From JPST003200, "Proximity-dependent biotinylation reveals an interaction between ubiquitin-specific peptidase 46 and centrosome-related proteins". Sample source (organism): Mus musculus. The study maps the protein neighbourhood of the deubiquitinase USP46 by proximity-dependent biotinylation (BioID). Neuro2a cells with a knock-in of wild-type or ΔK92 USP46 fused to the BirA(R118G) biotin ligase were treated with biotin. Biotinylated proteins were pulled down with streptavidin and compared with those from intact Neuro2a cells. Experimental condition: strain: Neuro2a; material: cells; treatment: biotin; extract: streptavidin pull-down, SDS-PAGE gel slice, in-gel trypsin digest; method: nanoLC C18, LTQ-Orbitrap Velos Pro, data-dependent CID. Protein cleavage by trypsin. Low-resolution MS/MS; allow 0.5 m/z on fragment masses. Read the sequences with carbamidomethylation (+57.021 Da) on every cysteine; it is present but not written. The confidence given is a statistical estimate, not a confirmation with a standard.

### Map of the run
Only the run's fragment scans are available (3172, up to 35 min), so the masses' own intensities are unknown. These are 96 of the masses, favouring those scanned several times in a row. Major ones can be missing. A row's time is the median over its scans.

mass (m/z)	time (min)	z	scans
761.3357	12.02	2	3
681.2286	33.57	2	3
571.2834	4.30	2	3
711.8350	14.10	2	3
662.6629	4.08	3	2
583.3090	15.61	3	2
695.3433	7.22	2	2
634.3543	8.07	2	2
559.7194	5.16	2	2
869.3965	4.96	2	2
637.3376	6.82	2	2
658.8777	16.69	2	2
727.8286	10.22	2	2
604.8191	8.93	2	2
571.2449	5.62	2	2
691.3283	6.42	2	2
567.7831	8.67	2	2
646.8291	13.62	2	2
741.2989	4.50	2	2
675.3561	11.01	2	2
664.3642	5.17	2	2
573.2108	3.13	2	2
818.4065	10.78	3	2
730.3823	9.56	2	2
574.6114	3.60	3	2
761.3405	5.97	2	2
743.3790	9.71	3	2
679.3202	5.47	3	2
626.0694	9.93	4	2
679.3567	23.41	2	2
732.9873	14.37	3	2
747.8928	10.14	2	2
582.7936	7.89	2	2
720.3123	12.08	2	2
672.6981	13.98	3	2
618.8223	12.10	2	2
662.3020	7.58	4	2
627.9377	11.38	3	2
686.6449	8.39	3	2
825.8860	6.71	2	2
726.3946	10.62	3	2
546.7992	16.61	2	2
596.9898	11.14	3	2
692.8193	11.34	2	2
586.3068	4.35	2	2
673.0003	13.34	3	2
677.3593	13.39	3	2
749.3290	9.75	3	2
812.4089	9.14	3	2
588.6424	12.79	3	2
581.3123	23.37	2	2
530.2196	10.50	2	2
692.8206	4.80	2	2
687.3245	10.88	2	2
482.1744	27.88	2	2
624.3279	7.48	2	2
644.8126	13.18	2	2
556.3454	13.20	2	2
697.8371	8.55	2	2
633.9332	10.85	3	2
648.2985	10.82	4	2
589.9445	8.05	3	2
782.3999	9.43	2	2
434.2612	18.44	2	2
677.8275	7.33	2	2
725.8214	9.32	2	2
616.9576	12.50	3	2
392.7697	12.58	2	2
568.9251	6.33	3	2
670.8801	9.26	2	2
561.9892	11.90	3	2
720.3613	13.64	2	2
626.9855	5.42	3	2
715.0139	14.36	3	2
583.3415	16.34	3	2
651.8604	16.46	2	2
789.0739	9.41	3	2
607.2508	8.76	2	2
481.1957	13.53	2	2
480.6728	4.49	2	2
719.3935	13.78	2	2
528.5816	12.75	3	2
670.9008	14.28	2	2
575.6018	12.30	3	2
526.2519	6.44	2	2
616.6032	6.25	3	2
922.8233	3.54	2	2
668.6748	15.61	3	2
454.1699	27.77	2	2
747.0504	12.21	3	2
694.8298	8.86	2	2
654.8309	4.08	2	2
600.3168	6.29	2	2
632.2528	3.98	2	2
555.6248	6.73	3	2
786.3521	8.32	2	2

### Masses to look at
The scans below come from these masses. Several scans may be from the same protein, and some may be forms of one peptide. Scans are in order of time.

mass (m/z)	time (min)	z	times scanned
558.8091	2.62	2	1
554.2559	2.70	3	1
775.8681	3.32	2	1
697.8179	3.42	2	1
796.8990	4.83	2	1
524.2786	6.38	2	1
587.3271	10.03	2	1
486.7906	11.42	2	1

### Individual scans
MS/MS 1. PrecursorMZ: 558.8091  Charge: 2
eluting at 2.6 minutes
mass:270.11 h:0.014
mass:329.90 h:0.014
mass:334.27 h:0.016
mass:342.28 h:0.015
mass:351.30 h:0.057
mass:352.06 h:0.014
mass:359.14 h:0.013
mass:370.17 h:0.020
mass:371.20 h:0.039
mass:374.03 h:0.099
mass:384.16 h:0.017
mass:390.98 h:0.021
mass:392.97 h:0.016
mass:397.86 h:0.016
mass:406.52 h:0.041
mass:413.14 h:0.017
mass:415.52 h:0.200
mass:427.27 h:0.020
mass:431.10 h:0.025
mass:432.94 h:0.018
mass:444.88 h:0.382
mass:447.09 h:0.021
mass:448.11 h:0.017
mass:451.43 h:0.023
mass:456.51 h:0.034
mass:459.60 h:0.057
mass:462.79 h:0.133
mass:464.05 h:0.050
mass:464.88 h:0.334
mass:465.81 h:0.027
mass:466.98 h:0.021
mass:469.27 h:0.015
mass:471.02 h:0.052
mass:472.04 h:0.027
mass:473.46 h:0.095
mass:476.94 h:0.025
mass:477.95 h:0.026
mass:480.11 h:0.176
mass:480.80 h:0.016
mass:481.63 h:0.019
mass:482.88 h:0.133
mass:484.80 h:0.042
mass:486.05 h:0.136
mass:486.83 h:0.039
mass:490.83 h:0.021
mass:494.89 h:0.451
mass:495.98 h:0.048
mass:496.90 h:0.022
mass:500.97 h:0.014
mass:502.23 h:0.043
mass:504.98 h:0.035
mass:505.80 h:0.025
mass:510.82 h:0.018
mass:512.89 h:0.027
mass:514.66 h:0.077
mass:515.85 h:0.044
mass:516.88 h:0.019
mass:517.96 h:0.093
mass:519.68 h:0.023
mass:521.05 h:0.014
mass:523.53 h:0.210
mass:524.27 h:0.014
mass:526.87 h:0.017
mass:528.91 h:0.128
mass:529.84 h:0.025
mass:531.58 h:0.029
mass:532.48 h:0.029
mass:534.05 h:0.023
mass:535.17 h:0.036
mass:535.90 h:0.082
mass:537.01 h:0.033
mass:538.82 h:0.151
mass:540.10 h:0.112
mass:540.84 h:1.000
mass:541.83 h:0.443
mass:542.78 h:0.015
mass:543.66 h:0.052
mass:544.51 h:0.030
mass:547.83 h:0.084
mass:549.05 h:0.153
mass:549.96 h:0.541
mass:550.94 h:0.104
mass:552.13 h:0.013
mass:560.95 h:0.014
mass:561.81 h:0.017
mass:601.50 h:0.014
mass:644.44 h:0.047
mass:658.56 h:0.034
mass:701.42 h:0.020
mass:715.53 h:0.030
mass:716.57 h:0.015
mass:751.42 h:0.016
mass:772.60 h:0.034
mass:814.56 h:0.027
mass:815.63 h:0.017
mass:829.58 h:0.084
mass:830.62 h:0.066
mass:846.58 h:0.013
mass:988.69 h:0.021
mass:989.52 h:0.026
Annotated peaks:
473.46,y4
658.56,y6
715.53,y7
772.60,y8
829.58,y9
415.52,y9^2
480.11,y10^2
523.53,y11^2
644.44,b8
814.56,b10
486.05,b11^2
374.03,a5
549.96,precursor-H2O^2
716.57,y7 13C
815.63,b10 13C
Call: ASEGGGGKGIRK - 0.99
Source protein: Acetyl-CoA carboxylase 1 (Acaca, Q5SWU9) (or a close relative)

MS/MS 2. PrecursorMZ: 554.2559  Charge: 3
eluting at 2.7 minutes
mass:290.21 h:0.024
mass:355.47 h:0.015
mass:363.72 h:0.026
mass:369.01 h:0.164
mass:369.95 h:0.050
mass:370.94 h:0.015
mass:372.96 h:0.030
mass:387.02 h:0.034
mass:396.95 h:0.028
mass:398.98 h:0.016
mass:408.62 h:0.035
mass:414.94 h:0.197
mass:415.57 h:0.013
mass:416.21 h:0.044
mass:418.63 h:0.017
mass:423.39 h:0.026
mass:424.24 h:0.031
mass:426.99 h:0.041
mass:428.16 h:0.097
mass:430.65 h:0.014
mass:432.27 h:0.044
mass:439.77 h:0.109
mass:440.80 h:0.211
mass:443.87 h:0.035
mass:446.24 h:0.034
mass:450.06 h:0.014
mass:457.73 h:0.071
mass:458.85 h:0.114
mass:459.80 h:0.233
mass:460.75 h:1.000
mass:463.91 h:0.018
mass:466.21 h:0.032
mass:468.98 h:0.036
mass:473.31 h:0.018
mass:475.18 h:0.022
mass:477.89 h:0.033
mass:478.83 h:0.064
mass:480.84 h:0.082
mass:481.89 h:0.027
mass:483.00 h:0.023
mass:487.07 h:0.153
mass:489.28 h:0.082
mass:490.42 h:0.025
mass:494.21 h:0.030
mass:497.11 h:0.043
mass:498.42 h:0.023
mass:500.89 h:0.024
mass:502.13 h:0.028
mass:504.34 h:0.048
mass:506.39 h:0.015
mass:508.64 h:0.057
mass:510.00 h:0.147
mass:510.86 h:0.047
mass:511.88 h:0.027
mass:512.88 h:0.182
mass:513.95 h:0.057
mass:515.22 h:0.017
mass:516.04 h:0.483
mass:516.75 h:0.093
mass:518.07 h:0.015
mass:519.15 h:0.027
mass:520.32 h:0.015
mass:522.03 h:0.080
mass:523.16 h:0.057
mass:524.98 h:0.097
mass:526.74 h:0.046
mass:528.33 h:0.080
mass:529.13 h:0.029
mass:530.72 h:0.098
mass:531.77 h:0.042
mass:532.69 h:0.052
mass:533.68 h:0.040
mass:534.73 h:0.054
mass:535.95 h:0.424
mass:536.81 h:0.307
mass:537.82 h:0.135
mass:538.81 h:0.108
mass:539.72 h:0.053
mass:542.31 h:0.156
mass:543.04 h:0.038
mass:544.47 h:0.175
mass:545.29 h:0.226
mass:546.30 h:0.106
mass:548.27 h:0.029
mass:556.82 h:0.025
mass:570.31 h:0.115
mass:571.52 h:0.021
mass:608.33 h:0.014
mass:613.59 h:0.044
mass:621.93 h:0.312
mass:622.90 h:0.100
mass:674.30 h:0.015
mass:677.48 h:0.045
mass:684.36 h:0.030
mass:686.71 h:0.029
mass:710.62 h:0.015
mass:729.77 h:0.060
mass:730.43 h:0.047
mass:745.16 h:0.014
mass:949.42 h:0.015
Annotated peaks:
416.21,y4
570.31,y6
460.75,y9^2
489.28,y10^2
524.98,y11^2
621.93,y13^2
414.94,y13^3
487.07,y15^3
290.21,b3
684.36,b7
544.47,y12-H2O^2
516.04,y16^3 or y11-H2O^2
Call: DSSEHGAGGHRPGGPSR - 0.99
Source protein: Segment polarity protein dishevelled homolog DVL-2 (Dvl2, Q60838)

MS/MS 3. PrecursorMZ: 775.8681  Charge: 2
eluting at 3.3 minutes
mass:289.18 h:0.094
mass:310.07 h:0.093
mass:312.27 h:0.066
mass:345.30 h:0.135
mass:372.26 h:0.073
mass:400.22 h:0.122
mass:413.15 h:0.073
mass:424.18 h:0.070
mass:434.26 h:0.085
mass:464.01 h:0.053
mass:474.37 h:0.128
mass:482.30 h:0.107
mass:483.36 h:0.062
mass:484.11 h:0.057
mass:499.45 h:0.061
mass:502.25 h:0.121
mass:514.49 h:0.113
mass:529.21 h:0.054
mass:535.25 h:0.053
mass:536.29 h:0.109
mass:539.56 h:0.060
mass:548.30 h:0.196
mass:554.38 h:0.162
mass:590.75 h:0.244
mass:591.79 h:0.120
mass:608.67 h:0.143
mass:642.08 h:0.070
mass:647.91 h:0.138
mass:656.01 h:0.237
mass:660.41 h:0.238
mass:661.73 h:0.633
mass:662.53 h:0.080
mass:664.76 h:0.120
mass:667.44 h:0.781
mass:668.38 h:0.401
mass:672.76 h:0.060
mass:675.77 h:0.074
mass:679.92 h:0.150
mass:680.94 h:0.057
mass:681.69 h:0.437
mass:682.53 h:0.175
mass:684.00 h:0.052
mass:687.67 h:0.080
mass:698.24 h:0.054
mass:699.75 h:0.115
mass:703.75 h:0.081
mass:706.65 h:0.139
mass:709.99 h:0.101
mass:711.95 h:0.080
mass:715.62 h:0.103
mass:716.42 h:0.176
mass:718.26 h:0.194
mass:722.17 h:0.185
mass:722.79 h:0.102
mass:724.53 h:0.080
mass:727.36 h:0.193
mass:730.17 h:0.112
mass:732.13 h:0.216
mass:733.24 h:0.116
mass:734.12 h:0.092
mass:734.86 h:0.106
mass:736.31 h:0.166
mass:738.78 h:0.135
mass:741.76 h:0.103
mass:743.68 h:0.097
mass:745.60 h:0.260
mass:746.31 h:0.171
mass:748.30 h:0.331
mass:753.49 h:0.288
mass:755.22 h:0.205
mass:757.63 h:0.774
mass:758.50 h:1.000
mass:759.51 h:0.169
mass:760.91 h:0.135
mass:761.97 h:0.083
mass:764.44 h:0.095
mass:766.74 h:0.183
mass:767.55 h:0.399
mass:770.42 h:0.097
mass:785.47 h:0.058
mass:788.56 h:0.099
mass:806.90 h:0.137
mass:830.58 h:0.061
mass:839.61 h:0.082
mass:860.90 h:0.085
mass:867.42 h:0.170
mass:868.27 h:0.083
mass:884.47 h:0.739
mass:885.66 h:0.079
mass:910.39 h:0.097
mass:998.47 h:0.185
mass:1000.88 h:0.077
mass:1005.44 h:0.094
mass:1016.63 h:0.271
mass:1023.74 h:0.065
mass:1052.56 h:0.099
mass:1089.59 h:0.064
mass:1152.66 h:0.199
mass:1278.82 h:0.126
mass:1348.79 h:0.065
Annotated peaks:
667.44,y7
839.61,y9
499.45,y11^2
400.22,b4
554.38,b6
884.47,b10
998.47,b12
535.25,y5-H2O
764.44,y8-H2O
867.42,b10-NH3
372.26,a4
1348.79,a16
536.29,b6-H2O or y5-NH3
668.38,y7 13C
868.27,b10-NH3 13C
885.66,b10 13C
Call: RGGEPGGTGDGGPPPSR - 0.90
Source protein: Segment polarity protein dishevelled homolog DVL-2 (Dvl2, Q60838)

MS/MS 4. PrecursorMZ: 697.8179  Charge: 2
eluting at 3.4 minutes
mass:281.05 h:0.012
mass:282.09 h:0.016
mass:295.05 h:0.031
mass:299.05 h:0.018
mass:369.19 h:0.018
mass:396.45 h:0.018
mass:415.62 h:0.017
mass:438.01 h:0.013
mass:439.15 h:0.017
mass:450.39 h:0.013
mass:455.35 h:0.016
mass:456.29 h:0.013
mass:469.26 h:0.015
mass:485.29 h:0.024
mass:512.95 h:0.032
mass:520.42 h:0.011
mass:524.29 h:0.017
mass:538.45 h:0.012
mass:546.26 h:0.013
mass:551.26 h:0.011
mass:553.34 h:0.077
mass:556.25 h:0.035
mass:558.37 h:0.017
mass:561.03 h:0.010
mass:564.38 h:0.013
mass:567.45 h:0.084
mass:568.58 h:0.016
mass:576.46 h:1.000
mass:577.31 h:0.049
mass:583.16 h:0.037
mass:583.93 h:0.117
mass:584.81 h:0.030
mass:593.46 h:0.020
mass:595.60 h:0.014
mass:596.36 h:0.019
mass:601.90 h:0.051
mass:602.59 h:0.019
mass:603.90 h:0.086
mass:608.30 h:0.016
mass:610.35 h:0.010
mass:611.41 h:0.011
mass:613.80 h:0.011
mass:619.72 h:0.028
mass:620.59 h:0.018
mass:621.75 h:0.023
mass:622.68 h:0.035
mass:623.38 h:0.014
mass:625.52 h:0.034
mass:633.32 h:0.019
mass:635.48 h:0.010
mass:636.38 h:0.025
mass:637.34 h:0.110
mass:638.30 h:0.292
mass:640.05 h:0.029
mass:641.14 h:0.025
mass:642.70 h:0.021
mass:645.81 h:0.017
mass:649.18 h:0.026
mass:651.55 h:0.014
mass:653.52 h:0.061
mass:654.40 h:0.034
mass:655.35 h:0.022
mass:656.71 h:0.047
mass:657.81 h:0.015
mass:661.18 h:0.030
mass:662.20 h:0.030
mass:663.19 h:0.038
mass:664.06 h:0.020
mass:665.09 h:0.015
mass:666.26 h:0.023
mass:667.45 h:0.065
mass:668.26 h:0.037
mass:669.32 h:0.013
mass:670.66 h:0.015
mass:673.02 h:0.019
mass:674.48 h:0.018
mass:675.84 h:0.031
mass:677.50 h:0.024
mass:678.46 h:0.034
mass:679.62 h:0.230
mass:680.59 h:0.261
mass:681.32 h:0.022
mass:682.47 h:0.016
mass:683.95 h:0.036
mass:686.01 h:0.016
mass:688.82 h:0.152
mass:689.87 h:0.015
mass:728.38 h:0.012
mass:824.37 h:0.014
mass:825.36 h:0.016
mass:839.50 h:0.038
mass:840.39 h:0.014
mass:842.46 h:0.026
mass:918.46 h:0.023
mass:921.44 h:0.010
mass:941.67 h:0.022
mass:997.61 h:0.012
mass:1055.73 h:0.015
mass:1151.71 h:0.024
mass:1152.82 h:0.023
Against scan 3, the neutral mass is about 156.10 Da lighter. Recurring here: scan 3's y7 and y9. Moved by the same mass: scan 3's b12 to 842.46 (b11 here).
Annotated peaks:
553.34,y5
667.45,y7
839.50,y9
1151.71,y13
576.46,y13^2
556.25,b7
842.46,b11
593.46,y6-NH3
567.45,y13-H2O^2
688.82,precursor-H2O^2
668.26,y7 13C
840.39,y9 13C
Call: GGEPGGTGDGGPPPSR - 0.99
Source protein: Segment polarity protein dishevelled homolog DVL-2 (Dvl2, Q60838)

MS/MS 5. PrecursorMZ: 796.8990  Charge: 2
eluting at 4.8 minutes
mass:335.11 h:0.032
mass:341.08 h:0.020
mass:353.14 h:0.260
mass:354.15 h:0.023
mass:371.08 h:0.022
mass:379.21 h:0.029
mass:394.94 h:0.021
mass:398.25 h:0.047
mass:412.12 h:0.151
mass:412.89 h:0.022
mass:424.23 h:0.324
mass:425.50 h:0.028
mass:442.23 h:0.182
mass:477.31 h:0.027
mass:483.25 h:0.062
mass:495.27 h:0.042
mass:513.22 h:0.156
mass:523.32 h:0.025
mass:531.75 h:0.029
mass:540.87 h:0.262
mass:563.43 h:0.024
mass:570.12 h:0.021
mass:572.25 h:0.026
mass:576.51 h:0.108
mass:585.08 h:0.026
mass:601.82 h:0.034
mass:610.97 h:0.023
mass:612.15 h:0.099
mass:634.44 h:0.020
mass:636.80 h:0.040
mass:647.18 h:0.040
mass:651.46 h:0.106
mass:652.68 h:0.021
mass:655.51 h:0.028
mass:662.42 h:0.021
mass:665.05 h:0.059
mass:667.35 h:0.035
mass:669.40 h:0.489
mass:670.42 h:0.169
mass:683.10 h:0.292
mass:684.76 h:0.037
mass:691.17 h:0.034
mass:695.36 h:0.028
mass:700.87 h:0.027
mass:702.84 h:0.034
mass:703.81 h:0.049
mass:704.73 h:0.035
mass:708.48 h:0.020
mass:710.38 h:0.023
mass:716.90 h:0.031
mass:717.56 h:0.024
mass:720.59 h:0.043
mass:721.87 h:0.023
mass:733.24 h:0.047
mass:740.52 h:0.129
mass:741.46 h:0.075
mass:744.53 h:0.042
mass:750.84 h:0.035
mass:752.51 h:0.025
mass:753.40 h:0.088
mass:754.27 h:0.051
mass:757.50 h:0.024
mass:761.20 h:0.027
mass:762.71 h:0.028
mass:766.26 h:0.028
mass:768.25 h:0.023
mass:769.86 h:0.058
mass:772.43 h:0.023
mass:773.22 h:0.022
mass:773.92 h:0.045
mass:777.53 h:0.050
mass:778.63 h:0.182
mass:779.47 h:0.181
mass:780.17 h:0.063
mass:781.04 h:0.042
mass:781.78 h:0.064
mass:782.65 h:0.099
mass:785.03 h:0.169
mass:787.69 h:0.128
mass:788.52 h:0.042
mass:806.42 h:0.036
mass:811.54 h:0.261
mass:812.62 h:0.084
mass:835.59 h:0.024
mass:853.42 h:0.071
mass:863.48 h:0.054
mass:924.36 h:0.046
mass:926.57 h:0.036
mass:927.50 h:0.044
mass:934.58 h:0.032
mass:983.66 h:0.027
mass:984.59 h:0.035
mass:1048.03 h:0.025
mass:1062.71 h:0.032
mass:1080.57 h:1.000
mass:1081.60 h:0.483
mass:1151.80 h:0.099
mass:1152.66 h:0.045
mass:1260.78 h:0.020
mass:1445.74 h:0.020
Annotated peaks:
669.40,y6
740.52,y7
811.54,y8
926.57,y9
983.66,y10
1080.57,y11
540.87,y11^2
1151.80,y12
576.51,y12^2
612.15,y13^2
442.23,b5
513.22,b6
667.35,b8
853.42,b10
924.36,b11
651.46,y6-H2O
353.14,b4-H2O
424.23,b5-H2O
495.27,b6-H2O
787.69,precursor-H2O^2
670.42,y6 13C
812.62,y8 13C
1081.60,y11 13C
1152.66,y12 13C
Call: (-17.03)-QSATAAPGDAAPPAEKK - 0.99
Source protein: Serine/threonine-protein phosphatase 1 regulatory subunit 10 (Ppp1r10, Q80W00)

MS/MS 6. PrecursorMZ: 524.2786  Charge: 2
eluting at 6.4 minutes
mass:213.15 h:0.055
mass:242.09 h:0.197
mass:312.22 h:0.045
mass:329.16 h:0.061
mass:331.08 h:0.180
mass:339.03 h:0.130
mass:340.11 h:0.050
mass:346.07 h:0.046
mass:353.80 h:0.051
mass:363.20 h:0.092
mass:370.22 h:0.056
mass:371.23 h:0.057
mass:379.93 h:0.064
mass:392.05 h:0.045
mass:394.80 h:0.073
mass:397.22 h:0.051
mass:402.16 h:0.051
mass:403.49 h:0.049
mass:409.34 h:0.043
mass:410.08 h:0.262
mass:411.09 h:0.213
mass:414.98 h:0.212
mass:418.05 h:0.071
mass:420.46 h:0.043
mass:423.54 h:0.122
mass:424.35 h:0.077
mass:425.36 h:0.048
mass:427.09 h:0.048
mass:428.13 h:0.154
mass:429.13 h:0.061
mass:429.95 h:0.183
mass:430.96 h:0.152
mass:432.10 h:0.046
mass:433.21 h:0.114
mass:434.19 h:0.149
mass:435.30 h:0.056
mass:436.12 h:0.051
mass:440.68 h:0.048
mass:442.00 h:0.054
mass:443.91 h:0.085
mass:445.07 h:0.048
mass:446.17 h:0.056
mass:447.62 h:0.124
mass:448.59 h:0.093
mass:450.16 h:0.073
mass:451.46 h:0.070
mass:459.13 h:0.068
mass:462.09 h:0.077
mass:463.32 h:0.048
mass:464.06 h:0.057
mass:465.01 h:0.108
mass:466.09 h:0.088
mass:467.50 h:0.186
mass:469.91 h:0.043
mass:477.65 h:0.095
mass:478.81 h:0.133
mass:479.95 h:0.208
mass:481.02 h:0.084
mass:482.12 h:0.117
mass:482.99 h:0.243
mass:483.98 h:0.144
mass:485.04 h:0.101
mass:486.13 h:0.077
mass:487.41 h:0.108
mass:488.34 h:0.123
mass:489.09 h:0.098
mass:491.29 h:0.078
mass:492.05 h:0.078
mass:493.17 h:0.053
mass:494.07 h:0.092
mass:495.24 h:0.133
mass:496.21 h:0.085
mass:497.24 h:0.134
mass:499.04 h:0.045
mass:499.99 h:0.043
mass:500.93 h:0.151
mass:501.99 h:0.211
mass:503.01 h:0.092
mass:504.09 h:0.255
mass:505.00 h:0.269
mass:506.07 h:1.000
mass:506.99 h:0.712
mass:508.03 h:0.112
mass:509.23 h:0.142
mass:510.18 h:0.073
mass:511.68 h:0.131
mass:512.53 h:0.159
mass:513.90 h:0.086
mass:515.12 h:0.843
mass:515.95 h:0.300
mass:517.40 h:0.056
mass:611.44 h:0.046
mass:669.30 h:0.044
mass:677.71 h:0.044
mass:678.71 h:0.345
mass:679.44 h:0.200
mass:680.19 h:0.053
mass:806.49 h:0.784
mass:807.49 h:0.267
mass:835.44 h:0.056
Annotated peaks:
363.20,y3
434.19,y4
678.71,y6
806.49,y7
242.09,b2
370.22,b3
515.12,precursor-H2O^2
435.30,y4 13C
807.49,y7 13C
Call: LQQMLASEK - 0.95
Source protein: Huntingtin-associated protein 1 (Hap1, O35668)

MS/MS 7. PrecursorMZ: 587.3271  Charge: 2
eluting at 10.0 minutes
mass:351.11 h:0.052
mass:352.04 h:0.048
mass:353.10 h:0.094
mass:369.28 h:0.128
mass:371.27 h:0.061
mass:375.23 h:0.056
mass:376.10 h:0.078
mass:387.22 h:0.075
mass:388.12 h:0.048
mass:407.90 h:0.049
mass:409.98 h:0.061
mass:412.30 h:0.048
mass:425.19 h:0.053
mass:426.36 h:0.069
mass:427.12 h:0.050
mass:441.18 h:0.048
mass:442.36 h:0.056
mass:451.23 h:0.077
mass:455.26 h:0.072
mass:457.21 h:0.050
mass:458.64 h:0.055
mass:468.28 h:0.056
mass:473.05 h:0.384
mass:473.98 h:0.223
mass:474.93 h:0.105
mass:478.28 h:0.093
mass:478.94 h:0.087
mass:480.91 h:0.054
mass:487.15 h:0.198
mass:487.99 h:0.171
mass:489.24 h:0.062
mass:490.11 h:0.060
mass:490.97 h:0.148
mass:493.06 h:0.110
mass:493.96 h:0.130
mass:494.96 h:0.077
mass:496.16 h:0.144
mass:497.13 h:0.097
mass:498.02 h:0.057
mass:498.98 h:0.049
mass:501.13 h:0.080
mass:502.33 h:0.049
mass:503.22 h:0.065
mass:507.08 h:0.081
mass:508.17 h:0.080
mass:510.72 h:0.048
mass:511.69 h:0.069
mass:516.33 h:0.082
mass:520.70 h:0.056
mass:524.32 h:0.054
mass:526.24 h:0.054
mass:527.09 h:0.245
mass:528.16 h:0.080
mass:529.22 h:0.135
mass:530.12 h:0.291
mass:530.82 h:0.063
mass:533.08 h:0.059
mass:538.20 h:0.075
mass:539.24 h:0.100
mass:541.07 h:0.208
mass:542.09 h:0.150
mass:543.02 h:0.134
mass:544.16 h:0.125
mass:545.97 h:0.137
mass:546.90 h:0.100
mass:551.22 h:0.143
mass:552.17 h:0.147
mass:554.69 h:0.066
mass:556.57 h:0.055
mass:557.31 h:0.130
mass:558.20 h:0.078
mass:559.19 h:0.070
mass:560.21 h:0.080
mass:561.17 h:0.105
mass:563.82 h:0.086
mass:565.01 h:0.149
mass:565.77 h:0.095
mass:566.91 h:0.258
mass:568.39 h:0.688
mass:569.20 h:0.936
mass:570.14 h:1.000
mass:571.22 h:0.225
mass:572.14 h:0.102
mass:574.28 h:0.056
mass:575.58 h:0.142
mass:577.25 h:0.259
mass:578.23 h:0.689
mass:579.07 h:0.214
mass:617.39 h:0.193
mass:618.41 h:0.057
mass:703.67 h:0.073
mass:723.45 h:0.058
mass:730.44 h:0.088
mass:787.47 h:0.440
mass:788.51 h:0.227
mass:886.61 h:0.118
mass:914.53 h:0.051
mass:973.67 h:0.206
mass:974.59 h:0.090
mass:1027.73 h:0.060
Annotated peaks:
617.39,y5
730.44,y6
787.47,y7
886.61,y8
973.67,y9
387.22,b4
557.31,b6
914.53,b9
1027.73,b10
369.28,b4-H2O
426.36,b5-H2O
578.23,precursor-H2O^2
618.41,y5 13C
788.51,y7 13C
974.59,y9 13C
Call: SLSVGLENNLK - 0.99
Source protein: Centrobin (Cntrob, Q8CB62)

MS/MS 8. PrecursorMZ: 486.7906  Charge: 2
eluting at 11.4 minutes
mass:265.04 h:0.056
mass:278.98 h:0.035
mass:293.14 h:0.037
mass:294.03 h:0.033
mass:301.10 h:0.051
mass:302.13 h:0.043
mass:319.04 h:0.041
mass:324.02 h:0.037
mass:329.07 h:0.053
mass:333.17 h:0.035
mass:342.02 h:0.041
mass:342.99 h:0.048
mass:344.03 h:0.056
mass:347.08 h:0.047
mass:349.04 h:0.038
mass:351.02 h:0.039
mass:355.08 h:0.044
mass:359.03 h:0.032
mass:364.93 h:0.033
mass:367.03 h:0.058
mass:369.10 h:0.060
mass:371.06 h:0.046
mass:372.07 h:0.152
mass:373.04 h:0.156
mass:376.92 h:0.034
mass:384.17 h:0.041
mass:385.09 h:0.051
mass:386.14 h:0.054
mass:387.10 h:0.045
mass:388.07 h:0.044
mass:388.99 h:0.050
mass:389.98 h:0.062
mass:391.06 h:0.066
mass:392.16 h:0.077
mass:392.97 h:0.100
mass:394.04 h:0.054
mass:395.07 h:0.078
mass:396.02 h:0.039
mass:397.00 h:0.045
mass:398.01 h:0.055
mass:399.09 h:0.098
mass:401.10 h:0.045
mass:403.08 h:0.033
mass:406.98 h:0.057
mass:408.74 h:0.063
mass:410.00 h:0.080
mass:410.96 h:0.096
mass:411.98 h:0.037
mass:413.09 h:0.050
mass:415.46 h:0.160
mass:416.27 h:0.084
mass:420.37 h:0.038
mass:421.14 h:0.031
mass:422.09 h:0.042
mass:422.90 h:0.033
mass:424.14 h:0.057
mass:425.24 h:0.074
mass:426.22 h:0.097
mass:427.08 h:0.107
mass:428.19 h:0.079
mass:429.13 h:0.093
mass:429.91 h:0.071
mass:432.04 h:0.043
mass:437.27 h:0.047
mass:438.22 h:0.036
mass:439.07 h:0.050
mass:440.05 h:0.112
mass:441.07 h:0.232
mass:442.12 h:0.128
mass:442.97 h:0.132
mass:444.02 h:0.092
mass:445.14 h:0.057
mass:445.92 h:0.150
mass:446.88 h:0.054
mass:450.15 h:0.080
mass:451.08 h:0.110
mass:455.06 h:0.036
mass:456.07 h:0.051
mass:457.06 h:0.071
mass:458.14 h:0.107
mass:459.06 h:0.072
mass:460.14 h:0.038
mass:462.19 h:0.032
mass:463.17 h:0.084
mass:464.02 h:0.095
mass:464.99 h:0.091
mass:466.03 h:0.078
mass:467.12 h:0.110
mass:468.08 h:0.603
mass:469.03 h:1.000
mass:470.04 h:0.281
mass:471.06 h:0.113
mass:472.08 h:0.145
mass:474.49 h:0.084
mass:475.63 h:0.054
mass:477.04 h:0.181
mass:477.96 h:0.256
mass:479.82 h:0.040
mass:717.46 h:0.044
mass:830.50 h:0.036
Annotated peaks: none
Call: no peptide assigned

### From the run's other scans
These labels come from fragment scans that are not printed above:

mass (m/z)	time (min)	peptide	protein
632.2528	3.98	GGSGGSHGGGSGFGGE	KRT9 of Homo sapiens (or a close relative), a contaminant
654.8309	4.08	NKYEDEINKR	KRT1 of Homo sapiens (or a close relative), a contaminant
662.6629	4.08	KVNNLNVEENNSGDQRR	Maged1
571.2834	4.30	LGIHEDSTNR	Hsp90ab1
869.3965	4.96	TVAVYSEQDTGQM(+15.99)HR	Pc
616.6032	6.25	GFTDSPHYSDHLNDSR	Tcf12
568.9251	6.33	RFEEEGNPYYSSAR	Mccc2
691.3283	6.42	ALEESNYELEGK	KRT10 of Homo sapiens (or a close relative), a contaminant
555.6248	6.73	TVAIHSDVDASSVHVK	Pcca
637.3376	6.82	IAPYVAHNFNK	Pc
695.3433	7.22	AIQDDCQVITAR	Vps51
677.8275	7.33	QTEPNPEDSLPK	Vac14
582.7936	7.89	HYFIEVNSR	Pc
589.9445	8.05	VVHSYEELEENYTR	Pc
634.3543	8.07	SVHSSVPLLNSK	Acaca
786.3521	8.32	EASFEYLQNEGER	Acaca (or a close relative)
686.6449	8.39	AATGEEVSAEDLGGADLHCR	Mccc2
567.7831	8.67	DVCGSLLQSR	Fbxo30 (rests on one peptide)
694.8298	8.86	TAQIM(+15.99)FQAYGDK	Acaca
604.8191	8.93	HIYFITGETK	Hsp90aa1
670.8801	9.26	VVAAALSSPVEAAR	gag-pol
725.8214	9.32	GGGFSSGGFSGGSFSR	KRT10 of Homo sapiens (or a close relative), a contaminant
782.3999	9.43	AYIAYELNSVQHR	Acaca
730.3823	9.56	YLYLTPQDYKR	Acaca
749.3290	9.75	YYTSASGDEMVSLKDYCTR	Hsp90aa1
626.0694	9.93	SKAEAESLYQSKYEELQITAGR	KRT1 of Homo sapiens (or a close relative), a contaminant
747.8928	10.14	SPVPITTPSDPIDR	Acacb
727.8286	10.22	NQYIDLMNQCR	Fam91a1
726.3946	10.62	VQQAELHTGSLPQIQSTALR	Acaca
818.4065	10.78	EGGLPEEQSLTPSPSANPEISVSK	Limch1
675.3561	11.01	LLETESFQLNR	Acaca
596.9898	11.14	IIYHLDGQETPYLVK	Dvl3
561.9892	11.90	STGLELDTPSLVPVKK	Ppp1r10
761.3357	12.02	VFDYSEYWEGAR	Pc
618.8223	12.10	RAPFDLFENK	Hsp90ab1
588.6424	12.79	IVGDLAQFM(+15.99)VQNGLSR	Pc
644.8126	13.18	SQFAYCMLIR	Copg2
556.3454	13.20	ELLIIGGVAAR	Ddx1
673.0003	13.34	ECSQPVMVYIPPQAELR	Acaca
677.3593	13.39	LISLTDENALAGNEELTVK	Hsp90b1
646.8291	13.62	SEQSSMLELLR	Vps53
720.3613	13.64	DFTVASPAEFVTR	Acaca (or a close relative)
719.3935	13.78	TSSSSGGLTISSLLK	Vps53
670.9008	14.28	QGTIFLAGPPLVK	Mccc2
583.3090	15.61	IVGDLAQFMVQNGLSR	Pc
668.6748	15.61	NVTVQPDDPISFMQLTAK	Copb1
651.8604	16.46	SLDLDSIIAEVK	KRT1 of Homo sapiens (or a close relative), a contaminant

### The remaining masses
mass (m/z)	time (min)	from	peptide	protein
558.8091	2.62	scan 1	ASEGGGGKGIRK	Acaca (or a close relative)
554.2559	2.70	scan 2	DSSEHGAGGHRPGGPSR	Dvl2
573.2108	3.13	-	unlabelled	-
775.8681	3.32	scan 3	RGGEPGGTGDGGPPPSR	Dvl2
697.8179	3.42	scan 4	GGEPGGTGDGGPPPSR	Dvl2
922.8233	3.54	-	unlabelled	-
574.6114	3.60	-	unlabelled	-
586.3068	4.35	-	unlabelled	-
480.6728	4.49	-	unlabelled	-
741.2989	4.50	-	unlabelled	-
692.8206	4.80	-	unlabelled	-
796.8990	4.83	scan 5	(-17.03)-QSATAAPGDAAPPAEKK	Ppp1r10
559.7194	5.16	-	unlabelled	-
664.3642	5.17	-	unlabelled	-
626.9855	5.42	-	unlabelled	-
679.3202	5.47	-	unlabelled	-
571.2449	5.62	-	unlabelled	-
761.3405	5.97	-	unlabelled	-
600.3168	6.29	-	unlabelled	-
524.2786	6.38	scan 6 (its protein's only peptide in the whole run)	LQQMLASEK	Hap1 (rests on one peptide)
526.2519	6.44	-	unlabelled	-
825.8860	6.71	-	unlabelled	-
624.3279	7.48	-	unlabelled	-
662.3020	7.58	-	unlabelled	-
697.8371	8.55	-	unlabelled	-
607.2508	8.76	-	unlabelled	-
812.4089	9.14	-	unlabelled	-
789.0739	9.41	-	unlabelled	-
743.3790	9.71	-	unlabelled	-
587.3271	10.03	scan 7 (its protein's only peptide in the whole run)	SLSVGLENNLK	Cntrob (rests on one peptide)
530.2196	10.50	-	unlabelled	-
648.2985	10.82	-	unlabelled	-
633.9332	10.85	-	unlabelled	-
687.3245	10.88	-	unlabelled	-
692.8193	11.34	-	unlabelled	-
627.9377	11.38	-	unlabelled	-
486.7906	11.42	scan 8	unlabelled	-
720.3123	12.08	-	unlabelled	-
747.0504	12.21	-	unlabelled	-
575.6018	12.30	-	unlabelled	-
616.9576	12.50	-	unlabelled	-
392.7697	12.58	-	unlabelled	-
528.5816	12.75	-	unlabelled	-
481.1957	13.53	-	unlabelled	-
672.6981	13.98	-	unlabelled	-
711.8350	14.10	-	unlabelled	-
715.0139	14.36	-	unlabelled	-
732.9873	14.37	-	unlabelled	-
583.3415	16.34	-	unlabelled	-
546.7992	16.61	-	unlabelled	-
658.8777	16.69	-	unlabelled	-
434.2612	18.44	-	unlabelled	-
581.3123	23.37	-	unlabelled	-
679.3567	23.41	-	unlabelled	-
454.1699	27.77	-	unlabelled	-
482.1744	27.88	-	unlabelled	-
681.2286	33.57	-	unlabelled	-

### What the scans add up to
- Scans 2, 3 and 4: 3 peptides of Segment polarity protein dishevelled homolog DVL-2 (Dvl2, Q60838). These scans cover residues 168-184 and 633-649 of its 736 residues.